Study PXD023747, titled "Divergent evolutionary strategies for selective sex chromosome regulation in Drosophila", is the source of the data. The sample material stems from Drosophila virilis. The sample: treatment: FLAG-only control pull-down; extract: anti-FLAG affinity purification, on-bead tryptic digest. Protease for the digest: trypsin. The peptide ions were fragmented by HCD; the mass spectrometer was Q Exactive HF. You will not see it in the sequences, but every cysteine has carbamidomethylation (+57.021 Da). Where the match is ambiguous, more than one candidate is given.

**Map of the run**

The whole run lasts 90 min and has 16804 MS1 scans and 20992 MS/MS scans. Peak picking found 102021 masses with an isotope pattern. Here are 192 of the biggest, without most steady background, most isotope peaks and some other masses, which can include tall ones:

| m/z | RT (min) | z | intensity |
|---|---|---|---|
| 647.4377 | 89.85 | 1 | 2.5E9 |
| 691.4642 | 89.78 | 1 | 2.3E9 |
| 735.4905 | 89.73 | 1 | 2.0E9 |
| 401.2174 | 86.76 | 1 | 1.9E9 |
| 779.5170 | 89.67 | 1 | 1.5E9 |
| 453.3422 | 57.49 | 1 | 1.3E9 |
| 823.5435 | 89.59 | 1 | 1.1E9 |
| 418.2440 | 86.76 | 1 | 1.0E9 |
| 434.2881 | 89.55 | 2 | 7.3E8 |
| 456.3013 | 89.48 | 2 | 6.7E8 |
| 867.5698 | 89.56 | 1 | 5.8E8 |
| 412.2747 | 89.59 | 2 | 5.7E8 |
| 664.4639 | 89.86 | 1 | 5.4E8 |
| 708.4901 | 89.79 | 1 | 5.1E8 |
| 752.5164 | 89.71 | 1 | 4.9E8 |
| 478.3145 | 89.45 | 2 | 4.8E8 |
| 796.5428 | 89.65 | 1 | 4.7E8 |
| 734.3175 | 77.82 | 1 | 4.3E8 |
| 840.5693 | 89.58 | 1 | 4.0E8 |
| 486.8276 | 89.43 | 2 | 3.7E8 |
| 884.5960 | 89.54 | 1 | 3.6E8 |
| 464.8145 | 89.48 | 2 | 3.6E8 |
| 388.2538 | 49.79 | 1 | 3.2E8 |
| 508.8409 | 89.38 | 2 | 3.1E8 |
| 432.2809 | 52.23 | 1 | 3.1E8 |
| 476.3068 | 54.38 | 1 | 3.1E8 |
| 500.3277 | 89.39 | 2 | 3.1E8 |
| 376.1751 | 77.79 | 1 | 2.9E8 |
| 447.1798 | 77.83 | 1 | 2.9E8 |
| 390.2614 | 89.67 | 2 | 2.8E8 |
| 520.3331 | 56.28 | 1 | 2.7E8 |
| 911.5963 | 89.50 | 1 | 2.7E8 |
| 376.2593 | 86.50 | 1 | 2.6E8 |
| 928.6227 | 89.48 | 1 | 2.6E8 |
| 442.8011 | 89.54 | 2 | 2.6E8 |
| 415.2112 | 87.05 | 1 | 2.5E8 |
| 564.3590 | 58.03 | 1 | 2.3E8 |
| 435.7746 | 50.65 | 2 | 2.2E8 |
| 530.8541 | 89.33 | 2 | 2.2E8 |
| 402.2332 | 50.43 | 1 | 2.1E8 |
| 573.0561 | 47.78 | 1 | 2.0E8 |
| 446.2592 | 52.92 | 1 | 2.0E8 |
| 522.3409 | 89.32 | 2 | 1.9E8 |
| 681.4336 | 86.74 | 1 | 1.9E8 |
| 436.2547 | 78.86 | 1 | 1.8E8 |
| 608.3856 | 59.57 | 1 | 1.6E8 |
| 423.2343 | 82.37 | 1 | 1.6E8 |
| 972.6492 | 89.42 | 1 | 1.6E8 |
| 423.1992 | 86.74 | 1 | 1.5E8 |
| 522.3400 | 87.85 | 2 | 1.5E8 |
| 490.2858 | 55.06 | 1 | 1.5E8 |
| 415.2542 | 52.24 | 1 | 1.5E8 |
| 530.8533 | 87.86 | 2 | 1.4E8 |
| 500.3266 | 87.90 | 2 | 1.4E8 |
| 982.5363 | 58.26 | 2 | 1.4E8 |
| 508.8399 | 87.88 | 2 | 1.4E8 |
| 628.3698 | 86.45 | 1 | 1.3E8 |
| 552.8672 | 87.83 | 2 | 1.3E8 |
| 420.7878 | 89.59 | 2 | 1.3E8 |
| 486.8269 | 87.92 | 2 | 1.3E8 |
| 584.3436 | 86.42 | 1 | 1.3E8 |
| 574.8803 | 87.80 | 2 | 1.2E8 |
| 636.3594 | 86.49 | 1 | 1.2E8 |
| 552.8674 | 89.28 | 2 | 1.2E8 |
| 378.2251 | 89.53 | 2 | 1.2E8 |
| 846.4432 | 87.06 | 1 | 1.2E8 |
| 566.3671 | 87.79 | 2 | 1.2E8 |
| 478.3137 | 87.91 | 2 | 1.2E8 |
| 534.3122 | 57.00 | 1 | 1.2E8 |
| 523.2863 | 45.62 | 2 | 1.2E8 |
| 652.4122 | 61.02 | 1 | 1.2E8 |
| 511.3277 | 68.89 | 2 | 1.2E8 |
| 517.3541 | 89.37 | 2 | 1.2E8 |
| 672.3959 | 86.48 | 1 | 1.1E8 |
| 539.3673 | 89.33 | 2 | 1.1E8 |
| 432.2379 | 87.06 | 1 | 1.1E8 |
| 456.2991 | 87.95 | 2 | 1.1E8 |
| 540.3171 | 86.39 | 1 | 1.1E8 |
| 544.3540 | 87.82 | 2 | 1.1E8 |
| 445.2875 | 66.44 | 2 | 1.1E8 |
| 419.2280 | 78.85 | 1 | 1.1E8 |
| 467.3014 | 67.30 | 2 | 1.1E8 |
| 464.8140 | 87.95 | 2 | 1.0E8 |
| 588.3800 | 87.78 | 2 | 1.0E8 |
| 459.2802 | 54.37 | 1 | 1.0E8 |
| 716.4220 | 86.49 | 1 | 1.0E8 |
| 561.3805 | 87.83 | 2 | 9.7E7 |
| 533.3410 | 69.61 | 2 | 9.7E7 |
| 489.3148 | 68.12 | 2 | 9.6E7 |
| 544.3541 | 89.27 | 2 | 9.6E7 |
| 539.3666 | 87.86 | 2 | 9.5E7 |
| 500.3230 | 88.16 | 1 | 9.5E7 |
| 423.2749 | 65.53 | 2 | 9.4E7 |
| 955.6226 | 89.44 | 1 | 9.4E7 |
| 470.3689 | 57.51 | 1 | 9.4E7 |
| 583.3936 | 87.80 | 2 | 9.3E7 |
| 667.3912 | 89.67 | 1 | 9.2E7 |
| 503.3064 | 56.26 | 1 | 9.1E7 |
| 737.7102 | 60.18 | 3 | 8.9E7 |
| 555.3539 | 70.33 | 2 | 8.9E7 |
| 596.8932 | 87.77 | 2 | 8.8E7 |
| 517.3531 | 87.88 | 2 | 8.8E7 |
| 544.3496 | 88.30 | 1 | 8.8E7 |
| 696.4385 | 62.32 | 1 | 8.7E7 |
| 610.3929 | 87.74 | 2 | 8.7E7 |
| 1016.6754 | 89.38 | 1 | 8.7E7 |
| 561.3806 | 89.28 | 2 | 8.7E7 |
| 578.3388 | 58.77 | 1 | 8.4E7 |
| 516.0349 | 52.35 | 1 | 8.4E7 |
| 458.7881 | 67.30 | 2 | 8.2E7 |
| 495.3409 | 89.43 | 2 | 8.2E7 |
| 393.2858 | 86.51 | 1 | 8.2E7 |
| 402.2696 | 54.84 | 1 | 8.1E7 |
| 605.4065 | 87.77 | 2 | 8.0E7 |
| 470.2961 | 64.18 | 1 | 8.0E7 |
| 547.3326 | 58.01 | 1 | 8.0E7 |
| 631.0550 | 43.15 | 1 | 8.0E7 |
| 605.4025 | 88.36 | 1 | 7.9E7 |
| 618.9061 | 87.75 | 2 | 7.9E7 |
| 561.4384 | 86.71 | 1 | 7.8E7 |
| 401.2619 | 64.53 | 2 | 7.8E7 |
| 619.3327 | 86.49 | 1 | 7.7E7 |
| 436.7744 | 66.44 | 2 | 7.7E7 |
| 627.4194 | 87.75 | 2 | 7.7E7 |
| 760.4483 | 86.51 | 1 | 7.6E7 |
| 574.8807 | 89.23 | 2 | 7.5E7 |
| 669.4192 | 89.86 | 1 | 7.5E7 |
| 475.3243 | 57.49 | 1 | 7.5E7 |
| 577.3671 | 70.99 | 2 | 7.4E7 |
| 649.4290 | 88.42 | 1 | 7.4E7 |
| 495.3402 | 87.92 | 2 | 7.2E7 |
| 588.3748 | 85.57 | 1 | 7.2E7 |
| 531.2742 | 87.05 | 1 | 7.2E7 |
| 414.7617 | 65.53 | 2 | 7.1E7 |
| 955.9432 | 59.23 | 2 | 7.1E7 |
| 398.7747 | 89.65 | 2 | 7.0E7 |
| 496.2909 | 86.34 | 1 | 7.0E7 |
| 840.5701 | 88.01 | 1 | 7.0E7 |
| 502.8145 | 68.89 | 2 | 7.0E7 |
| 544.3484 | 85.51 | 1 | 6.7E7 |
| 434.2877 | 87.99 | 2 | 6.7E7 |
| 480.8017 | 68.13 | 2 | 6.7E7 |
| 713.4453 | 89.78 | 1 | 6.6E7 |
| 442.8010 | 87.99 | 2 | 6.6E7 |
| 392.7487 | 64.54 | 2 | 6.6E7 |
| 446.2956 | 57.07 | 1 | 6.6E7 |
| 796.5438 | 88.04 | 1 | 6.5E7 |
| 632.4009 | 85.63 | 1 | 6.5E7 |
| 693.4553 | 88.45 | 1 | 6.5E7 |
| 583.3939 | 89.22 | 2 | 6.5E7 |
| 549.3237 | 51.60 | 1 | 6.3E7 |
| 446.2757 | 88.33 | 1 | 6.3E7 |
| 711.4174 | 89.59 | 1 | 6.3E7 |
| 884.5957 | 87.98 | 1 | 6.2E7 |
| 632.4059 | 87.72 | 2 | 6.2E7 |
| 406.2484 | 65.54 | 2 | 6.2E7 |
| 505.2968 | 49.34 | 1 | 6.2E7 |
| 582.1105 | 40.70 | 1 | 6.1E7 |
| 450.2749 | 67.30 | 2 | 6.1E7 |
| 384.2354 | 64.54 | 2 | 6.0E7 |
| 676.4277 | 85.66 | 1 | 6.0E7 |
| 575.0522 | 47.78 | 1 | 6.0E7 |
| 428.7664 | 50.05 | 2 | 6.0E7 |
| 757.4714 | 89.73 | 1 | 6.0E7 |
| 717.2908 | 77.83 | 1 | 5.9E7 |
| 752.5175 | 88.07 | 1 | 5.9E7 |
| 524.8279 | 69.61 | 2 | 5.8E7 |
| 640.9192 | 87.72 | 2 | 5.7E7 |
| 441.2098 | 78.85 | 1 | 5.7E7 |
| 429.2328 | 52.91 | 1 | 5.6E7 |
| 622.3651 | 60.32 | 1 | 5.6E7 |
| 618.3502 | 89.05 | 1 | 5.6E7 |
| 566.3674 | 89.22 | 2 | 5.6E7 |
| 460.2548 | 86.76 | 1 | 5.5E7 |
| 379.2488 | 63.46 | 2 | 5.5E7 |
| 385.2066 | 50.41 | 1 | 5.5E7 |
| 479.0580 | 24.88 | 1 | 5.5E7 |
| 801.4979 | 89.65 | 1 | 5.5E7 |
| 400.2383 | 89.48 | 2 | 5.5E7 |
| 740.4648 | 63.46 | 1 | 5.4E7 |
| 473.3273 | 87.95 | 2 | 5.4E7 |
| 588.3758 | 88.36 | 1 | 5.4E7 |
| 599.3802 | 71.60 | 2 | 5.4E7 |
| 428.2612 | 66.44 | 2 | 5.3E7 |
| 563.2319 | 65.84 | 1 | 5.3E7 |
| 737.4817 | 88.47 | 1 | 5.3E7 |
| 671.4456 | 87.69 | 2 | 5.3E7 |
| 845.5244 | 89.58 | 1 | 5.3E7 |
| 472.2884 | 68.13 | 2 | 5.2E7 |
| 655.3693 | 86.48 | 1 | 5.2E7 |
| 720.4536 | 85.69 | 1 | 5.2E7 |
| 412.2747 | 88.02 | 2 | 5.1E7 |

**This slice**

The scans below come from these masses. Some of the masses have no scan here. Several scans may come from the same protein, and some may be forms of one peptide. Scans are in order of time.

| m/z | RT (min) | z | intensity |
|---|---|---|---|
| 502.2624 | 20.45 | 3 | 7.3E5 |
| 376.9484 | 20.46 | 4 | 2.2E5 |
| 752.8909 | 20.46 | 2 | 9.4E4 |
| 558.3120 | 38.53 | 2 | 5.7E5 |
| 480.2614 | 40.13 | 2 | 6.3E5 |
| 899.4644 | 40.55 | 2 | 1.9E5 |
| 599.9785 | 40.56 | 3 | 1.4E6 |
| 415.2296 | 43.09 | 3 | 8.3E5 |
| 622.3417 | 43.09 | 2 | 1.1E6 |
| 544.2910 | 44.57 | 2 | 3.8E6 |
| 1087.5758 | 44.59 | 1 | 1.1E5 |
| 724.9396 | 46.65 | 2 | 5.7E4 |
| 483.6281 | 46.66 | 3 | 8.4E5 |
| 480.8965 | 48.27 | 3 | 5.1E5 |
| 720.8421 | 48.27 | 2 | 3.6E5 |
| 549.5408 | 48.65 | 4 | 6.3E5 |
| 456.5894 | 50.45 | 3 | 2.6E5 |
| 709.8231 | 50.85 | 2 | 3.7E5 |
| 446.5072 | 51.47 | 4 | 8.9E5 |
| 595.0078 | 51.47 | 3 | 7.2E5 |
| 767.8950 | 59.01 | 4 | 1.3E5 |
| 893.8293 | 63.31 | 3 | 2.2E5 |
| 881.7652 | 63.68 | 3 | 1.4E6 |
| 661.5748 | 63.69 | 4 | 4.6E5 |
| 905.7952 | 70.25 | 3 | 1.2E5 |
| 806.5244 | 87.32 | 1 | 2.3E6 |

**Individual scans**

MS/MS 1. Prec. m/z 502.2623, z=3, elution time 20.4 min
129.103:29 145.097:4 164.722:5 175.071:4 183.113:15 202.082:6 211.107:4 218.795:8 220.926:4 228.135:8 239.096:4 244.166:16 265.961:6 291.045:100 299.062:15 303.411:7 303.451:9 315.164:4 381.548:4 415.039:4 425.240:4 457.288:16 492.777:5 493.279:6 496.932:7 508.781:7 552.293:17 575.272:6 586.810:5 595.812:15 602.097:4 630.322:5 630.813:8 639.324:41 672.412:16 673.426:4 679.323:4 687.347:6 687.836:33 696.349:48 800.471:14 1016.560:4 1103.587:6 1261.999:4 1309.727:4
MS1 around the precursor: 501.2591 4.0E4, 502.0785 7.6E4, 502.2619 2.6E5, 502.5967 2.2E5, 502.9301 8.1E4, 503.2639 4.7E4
Peptide call: INSSSSEQSKGRPK [99%]
Protein: DNA helicase (Dvir\GJ10883, B4M466)
Annotation: y13++ = 696.35 | y12++ = 639.32 | y13-NH3++ = 687.84 | y1-H2O = 129.10 | y10++ = 552.29 | y2 = 244.17 | y4 = 457.29 | y6 = 672.41 | y11++ = 595.81 | y7 = 800.47 | y12-NH3++ = 630.81 | b2 = 228.14 | y9++ = 508.78 | NS internal = 202.08 | y13-H2O++ = 687.35 | y10 = 1103.59 | y12-H2O++ = 630.32 | y11-H2O++ = 586.81 | b2-NH3 = 211.11 | SS internal = 175.07 | y9 = 1016.56 | b3 = 315.16

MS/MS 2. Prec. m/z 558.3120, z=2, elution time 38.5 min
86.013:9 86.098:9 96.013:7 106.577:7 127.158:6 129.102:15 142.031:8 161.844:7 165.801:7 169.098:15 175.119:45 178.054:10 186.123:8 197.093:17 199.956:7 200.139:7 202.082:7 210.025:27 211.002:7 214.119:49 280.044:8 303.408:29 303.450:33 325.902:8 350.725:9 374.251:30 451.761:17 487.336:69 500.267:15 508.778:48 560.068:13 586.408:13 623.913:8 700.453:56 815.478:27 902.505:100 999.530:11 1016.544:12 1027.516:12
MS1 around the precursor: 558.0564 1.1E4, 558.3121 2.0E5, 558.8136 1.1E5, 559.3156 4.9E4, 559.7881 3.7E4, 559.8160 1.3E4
Peptide call: VNSDNVIAKR [99%]
Protein: DNA helicase (Dvir\GJ10883, B4M466)
Annotation: y8 = 902.51 | y4 = 487.34 | y6 = 700.45 | b2 = 214.12 | y9++ = 508.78 | y1 = 175.12 | y3 = 374.25 | y7 = 815.48 | y8++ = 451.76 | b2-NH3 = 197.09 | y9-NH3++ = 500.27 | y5 = 586.41 | y9 = 1016.54 | y9-NH3 = 999.53 | immonium L/I = 86.10 | y6++ = 350.73 | a2 = 186.12 | NS internal = 202.08 | AK internal = 200.14

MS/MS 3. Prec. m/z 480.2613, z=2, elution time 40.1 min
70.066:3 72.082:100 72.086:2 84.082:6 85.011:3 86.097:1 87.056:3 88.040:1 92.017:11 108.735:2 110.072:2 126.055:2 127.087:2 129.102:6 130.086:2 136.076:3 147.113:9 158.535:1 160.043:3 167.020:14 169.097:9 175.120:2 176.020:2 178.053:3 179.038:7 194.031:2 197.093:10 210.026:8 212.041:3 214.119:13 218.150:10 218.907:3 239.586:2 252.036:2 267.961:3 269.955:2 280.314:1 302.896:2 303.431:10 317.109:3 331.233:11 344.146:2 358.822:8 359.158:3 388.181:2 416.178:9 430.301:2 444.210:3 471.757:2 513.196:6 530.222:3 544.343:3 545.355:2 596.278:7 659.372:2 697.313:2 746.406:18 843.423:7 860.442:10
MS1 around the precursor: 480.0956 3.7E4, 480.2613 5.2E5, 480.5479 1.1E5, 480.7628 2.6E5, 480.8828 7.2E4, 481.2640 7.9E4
Relative to scan 2, the neutral mass is about 156.10 Da lighter. The peaks in common include scan 2's b2. Shifted by that mass: scan 2's y3 to 218.15 (y2 here), y4 to 331.23 (y3 here), y5 to 430.30 (y4 here), y6 to 544.34 (y5 here), y7 to 659.37 (y6 here).
Peptide call: VNSDNVIAK [99%]
Protein: DNA helicase (Dvir\GJ10883, B4M466)
Annotation: immonium V = 72.08 | y7 = 746.41 | b2 = 214.12 | y3 = 331.23 | b2-NH3 = 197.09 | y2 = 218.15 | y8 = 860.44 | b4 = 416.18 | y1 = 147.11 | y8-NH3 = 843.42 | y1-H2O = 129.10 | b5-NH3 = 513.20 | immonium K-NH3 = 84.08 | immonium N = 87.06 | y5 = 544.34 | NSD internal = 317.11 | b5 = 530.22 | y1-NH3 = 130.09 | y4 = 430.30 | a4 = 388.18 | y6 = 659.37 | immonium D = 88.04 | immonium L/I = 86.10

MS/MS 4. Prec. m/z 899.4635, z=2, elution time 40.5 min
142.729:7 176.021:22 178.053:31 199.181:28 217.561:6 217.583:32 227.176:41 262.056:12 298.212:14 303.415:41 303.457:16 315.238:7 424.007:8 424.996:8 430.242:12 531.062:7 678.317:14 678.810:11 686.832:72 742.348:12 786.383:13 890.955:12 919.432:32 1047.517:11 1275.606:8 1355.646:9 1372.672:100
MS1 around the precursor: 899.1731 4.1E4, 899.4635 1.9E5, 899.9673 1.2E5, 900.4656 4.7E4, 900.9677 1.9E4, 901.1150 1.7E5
Peptide call: LLAQPNNKSNNSSPGTR [90%]
Protein: DNA helicase (Dvir\GJ10883, B4M466)
Annotation: y13 = 1372.67 | y13++ = 686.83 | b2 = 227.18 | y9 = 919.43 | a2 = 199.18 | b3 = 298.21 | y13-NH3++ = 678.32 | y15++ = 786.38 | y4 = 430.24 | y14-NH3++ = 742.35 | precursor-NH3++ = 890.96 | y10 = 1047.52 | y13-NH3 = 1355.65 | y12 = 1275.61

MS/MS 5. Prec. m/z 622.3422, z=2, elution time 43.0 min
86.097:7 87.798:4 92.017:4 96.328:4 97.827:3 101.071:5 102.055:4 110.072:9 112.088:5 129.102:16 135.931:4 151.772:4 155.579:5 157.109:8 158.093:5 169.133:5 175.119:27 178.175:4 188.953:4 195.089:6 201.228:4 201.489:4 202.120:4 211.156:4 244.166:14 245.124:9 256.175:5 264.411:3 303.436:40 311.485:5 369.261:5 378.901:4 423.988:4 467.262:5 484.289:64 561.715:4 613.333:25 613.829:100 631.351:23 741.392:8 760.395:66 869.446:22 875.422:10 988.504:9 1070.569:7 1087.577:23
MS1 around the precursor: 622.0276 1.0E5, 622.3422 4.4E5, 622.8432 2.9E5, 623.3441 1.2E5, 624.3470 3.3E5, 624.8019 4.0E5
Peptide call: RVIDEQQISR [99%]
Protein: DNA helicase (Dvir\GJ10883, B4M466)
Annotation: precursor-NH3++ = 613.83 | y6 = 760.40 | b4 = 484.29 | y1 = 175.12 | b5 = 613.33 | y5 = 631.35 | y9 = 1087.58 | b7 = 869.45 | y7 = 875.42 | y2-NH3 = 245.12 | y8 = 988.50 | y1-H2O = 157.11 | b6 = 741.39 | immonium L/I = 86.10 | b2 = 256.18 | b4-NH3 = 467.26 | immonium R-NH3 = 112.09 | immonium Q = 101.07 | b3 = 369.26 | y1-NH3 = 158.09 | immonium E = 102.06

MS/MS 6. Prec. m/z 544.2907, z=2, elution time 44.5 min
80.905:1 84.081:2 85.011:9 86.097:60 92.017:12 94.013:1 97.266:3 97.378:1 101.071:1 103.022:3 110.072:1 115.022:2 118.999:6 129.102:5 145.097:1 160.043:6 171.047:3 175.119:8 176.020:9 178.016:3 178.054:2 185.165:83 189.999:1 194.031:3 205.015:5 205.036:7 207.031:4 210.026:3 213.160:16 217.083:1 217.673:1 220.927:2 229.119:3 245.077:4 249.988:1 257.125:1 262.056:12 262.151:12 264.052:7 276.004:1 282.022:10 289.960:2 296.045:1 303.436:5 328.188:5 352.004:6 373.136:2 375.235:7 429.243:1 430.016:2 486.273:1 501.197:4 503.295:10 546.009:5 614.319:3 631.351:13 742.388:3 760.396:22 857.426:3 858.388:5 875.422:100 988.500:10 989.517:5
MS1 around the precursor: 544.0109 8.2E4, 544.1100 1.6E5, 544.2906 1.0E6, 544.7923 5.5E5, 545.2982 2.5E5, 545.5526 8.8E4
Against scan 5, the neutral mass is about 156.10 Da lighter. The peaks in common include scan 5's y1, y5, y6, y7 and y8. Moved by the same mass: that scan's b3 to 213.16 (b2 here), b4 to 328.19 (b3 here).
Peptide call: VIDEQQISR [99%]
Protein: DNA helicase (Dvir\GJ10883, B4M466)
Annotation: y7 = 875.42 | a2 = 185.17 | immonium L/I = 86.10 | y6 = 760.40 | b2 = 213.16 | y5 = 631.35 | y2 = 262.15 | y8 = 988.50 | y4 = 503.30 | y1 = 175.12 | y3 = 375.24 | b3 = 328.19 | y7-NH3 = 858.39 | DE internal = 245.08 | DEQQ internal = 501.20 | y6-H2O = 742.39 | ID internal = 229.12 | DEQ internal = 373.14 | QQ internal = 257.13 | DE-CO internal = 217.08 | immonium Q = 101.07

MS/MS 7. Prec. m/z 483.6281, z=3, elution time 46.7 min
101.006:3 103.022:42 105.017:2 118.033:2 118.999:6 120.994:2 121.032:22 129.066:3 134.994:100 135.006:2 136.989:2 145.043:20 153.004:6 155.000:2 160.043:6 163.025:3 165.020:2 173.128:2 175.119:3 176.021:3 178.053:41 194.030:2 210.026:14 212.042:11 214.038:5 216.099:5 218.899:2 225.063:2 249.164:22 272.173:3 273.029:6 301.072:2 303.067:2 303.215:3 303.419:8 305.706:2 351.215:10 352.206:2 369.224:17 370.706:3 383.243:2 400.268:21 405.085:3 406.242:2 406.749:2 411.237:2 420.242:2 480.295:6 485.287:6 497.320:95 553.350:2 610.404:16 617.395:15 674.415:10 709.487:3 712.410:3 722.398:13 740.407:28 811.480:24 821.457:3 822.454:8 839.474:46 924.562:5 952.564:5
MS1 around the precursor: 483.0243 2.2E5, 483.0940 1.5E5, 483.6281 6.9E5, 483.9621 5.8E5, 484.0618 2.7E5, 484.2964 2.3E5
Peptide call: TNLRPASVLPPRK [99%]
Protein: DNA helicase (Dvir\GJ10883, B4M466)
Annotation: y4 = 497.32 | b8 = 839.47 | b7 = 740.41 | a8 = 811.48 | y4++ = 249.16 | y3 = 400.27 | y5 = 610.40 | y11++ = 617.40 | b7-H2O = 722.40 | y12++ = 674.42 | PPR internal = 351.22 | b8-NH3 = 822.45 | y4-NH3 = 480.30 | b4 = 485.29 | b9 = 952.56 | a9 = 924.56 | b2 = 216.10 | y2 = 303.22 | b7++ = 370.71 | a7 = 712.41 | b8-H2O = 821.46 | y5++ = 305.71 | b8++ = 420.24 | y3-NH3 = 383.24 | b8-H2O++ = 411.24

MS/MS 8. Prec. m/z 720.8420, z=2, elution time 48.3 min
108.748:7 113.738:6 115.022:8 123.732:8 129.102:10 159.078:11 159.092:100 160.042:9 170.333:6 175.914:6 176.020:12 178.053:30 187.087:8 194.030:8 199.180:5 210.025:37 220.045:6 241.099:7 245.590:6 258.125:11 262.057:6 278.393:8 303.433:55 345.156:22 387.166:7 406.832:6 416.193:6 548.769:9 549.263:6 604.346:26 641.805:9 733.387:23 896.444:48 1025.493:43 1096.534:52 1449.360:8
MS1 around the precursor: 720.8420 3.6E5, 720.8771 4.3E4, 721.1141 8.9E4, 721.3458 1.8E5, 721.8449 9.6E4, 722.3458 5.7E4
Peptide call: SAWAEYEAEKTR [99%]
Protein: DNA helicase (Dvir\GJ10883, B4M466)
Annotation: immonium W = 159.09 | y9 = 1096.53 | y7 = 896.44 | y8 = 1025.49 | y5 = 604.35 | y6 = 733.39 | b3 = 345.16 | AW internal = 258.13 | b2 = 159.08 | y10++ = 641.81 | y9++ = 548.77 | WAE internal = 387.17 | b4 = 416.19

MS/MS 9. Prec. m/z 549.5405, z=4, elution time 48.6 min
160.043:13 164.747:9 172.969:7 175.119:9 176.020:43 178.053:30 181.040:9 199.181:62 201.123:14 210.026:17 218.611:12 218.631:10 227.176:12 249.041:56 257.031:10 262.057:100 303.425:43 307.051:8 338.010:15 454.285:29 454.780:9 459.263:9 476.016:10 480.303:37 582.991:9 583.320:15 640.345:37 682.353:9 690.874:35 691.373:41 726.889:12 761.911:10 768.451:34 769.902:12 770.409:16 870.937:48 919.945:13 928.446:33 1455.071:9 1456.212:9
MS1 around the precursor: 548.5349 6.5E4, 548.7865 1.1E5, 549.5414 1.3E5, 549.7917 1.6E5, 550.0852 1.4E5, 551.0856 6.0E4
Peptide call: LLIDSDSATNEEPTHKLRR [99%]
Protein: DNA helicase (Dvir\GJ10883, B4M466)
Annotation: a2 = 199.18 | y15++ = 870.94 | y11++ M+1 = 691.37 | y10++ = 640.35 | y11++ = 690.87 | y16++ = 928.45 | y7++ = 454.29 | y13++ M+1 = 770.41 | y9++ = 583.32 | y16-NH3++ = 919.95 | b2 = 227.18 | y13++ = 769.90 | y1 = 175.12 | y11-NH3++ = 682.35

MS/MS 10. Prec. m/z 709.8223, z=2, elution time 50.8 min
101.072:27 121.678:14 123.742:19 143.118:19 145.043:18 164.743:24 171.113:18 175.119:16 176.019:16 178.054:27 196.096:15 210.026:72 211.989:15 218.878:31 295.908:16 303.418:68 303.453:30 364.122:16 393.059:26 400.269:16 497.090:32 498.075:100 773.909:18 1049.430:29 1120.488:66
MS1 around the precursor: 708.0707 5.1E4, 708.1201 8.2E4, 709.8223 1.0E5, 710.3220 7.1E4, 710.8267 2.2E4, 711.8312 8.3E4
Peptide call: AVQASQYMSYDR [80%] / anything else [20%]
Protein: DNA helicase (Dvir\GJ10883, B4M466), if the peptide is right
Annotation: y9 = 1120.49 | y8 = 1049.43 | immonium Q = 101.07 | a2 = 143.12 | b2 = 171.11 | y1 = 175.12

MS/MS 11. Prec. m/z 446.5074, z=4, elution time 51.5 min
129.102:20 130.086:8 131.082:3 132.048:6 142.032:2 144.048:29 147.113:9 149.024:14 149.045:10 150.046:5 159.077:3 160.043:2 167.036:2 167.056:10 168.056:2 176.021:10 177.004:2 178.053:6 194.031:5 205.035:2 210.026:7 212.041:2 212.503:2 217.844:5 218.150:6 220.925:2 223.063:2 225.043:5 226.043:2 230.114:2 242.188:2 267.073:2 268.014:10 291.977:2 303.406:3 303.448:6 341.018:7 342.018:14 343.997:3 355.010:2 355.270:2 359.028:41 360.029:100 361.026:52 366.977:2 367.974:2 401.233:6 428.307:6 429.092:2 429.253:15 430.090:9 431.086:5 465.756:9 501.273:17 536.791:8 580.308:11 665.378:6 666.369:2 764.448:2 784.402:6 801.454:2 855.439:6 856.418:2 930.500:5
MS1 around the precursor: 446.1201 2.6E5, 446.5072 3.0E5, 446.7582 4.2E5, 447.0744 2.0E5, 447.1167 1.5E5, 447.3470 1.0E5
Peptide call: LKLPTASAAEAGREVAAK [99%]
Protein: DNA helicase (Dvir\GJ10883, B4M466)
Annotation: y1-H2O = 129.10 | y10++ = 501.27 | y12++ = 580.31 | y9++ = 465.76 | y1 = 147.11 | y1-NH3 = 130.09 | y11++ = 536.79 | y8++ = 401.23 | y2 = 218.15 | y9 = 930.50 | y8 = 801.45 | b2 = 242.19 | b3 = 355.27

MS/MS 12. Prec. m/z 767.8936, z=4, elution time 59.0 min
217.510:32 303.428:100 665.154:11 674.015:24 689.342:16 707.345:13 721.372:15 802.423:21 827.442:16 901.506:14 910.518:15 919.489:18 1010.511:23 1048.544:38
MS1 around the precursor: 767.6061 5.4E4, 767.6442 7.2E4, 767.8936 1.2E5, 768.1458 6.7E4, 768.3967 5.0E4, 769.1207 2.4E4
Peptide call: EQLQHALVEPGPDLVVCDEGHLLKNEK picked at isotope +1 [60%] / anything else [40%]
Protein: DNA helicase (Dvir\GJ10883, B4M466), if the peptide is right
Annotation: b9 = 1048.54 | y18+++ = 674.02 | y18++ = 1010.51 | b7-H2O = 802.42 | b8 = 919.49 | y14++ = 827.44 | b6-H2O = 689.34 | y12++ = 721.37 | b8-H2O = 901.51 | b6 = 707.35

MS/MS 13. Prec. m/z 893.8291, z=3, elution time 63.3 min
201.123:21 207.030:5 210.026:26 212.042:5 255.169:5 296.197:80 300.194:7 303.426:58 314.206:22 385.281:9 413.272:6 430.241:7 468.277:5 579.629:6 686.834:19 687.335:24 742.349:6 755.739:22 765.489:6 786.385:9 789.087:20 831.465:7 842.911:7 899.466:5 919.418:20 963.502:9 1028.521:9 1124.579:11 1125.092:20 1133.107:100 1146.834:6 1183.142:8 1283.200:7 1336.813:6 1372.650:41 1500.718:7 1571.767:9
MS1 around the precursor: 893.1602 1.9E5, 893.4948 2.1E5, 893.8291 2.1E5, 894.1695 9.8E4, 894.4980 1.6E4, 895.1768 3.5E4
Peptide call: ISIVPLEKLLAQPNNKSNNSSPGTR picked at isotope +2 [90%]
Protein: DNA helicase (Dvir\GJ10883, B4M466)
Annotation: y21++ = 1133.11 | b3-H2O = 296.20 | y13 = 1372.65 | y13++ M+1 = 687.34 | b3 = 314.21 | b2 = 201.12 | y9 = 919.42 | y13++ = 686.83 | y21-NH3++ = 1124.58 | y18++ = 963.50 | a4 = 385.28 | y15++ = 786.39 | y15 = 1571.77 | y14 = 1500.72 | y16++ = 842.91 | SIV internal = 300.19 | y4 = 430.24 | y14-NH3++ = 742.35 | b4 = 413.27 | y17++ = 899.47

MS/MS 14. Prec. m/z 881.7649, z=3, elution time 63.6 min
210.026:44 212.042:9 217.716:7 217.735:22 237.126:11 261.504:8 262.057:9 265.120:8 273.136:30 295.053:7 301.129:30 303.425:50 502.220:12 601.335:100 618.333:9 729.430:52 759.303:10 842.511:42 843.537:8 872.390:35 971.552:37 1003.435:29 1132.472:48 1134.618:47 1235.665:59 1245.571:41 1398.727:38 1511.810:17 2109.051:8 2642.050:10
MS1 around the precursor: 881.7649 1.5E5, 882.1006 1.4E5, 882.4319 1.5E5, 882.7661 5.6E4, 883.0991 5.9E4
Peptide call: HYNQTDLMELYTYELKPTVER [99%]
Protein: DNA helicase (Dvir\GJ10883, B4M466)
Annotation: y5 = 601.34 | y10 = 1235.67 | y6 = 729.43 | b9 = 1132.47 | y9 = 1134.62 | y7 = 842.51 | b10 = 1245.57 | y11 = 1398.73 | y8 = 971.55 | b7 = 872.39 | a2 = 273.14 | b2 = 301.13 | b8 = 1003.44 | y12 = 1511.81 | b8++ = 502.22 | YT-CO internal = 237.13 | b6 = 759.30 | y10++ = 618.33 | YT internal = 265.12

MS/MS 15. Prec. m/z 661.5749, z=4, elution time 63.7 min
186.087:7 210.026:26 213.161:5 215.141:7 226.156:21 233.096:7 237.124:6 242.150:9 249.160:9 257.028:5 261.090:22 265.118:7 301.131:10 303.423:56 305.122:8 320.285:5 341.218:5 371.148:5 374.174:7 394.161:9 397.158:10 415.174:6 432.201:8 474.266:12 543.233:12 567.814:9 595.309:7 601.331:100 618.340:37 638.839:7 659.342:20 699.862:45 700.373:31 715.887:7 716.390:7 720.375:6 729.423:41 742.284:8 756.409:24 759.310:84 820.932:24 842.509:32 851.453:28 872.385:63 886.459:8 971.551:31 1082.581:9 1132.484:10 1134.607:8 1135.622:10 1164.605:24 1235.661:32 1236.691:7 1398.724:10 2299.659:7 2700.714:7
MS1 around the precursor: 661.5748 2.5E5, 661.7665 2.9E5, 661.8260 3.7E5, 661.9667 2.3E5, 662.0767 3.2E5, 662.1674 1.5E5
The same neutral mass as scan 14, in a different charge state and at about the same time. The peaks in common include scan 14's y5, y6, y7, y8, y9, y10, y10++ and y11.
Peptide call: HYNQTDLMELYTYELKPTVER [99%]
Protein: DNA helicase (Dvir\GJ10883, B4M466)
Annotation: y5 = 601.33 | b6 = 759.31 | b7 = 872.39 | y11++ = 699.86 | y6 = 729.42 | y10++ = 618.34 | y10 = 1235.66 | y7 = 842.51 | y8 = 971.55 | y12++ = 756.41 | y13++ = 820.93 | ME internal = 261.09 | KP internal = 226.16 | b4 = 543.23 | b2 = 301.13 | b9 = 1132.48 | b3-H2O = 397.16 | y11 = 1398.72 | y9++ = 567.81 | TYE internal = 394.16 | y9 = 1134.61 | y14++ = 886.46 | b6-NH3 = 742.28 | YT internal = 265.12 | ME-CO internal = 233.10 | LME internal = 374.17 | b3 = 415.17 | YT-CO internal = 237.12 | b6-H2O++ = 371.15

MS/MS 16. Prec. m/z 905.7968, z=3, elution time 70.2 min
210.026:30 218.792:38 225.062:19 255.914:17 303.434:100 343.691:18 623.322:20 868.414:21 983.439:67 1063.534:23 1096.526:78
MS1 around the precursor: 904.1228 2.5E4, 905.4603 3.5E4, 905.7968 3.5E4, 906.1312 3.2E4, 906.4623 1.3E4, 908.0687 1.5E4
Peptide call: IFEKSESIEISELILDFDEDSKK picked at isotope +1 [60%] / anything else [40%]
Protein: DNA helicase (Dvir\GJ10883, B4M466), if the peptide is right
Annotation: y9 = 1096.53 | y8 = 983.44 | b9 = 1063.53 | y7 = 868.41 | b11-H2O++ = 623.32

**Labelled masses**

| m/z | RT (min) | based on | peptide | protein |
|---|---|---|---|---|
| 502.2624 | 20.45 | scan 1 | INSSSSEQSKGRPK | DNA helicase (B4M466) |
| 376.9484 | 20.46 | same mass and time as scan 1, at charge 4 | INSSSSEQSKGRPK | DNA helicase (B4M466) |
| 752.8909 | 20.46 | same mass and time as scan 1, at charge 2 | INSSSSEQSKGRPK | DNA helicase (B4M466) |
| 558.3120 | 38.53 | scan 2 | VNSDNVIAKR | DNA helicase (B4M466) |
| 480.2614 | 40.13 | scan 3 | VNSDNVIAK | DNA helicase (B4M466) |
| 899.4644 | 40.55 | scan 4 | LLAQPNNKSNNSSPGTR | DNA helicase (B4M466) |
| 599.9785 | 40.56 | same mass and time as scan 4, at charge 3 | LLAQPNNKSNNSSPGTR | DNA helicase (B4M466) |
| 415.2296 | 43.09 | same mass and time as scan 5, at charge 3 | RVIDEQQISR | DNA helicase (B4M466) |
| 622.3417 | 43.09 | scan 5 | RVIDEQQISR | DNA helicase (B4M466) |
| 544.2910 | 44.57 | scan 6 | VIDEQQISR | DNA helicase (B4M466) |
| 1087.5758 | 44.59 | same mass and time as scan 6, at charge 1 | VIDEQQISR | DNA helicase (B4M466) |
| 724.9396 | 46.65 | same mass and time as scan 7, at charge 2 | TNLRPASVLPPRK | DNA helicase (B4M466) |
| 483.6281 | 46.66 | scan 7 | TNLRPASVLPPRK | DNA helicase (B4M466) |
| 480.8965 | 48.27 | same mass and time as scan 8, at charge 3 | SAWAEYEAEKTR | DNA helicase (B4M466) |
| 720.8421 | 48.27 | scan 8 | SAWAEYEAEKTR | DNA helicase (B4M466) |
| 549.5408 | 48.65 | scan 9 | LLIDSDSATNEEPTHKLRR | DNA helicase (B4M466) |
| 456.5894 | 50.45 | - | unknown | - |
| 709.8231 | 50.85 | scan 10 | AVQASQYMSYDR (uncertain) | DNA helicase (B4M466), if the peptide is right |
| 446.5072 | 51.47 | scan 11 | LKLPTASAAEAGREVAAK | DNA helicase (B4M466) |
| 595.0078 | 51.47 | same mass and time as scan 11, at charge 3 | LKLPTASAAEAGREVAAK | DNA helicase (B4M466) |
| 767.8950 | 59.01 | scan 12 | EQLQHALVEPGPDLVVCDEGHLLKNEK picked at isotope +1 (uncertain) | DNA helicase (B4M466), if the peptide is right |
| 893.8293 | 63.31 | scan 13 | ISIVPLEKLLAQPNNKSNNSSPGTR picked at isotope +2 | DNA helicase (B4M466) |
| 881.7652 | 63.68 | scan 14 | HYNQTDLMELYTYELKPTVER | DNA helicase (B4M466) |
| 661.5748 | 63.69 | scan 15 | HYNQTDLMELYTYELKPTVER | DNA helicase (B4M466) |
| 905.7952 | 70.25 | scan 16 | IFEKSESIEISELILDFDEDSKK picked at isotope +1 (uncertain) | DNA helicase (B4M466), if the peptide is right |
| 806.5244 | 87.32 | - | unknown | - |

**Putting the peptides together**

- Scans 1, 2, 3, 4, 5, 6, 7, 8, 9, 11, 13, 14 and 15: 12 peptides of DNA helicase (Dvir\GJ10883, B4M466). These scans cover residues 109-133, 145-157, 192-205, 217-235, 243-260, 791-800, 1077-1107 and 1154-1165 of its 1315 residues. Scans 10, 12 and 16 may belong here too.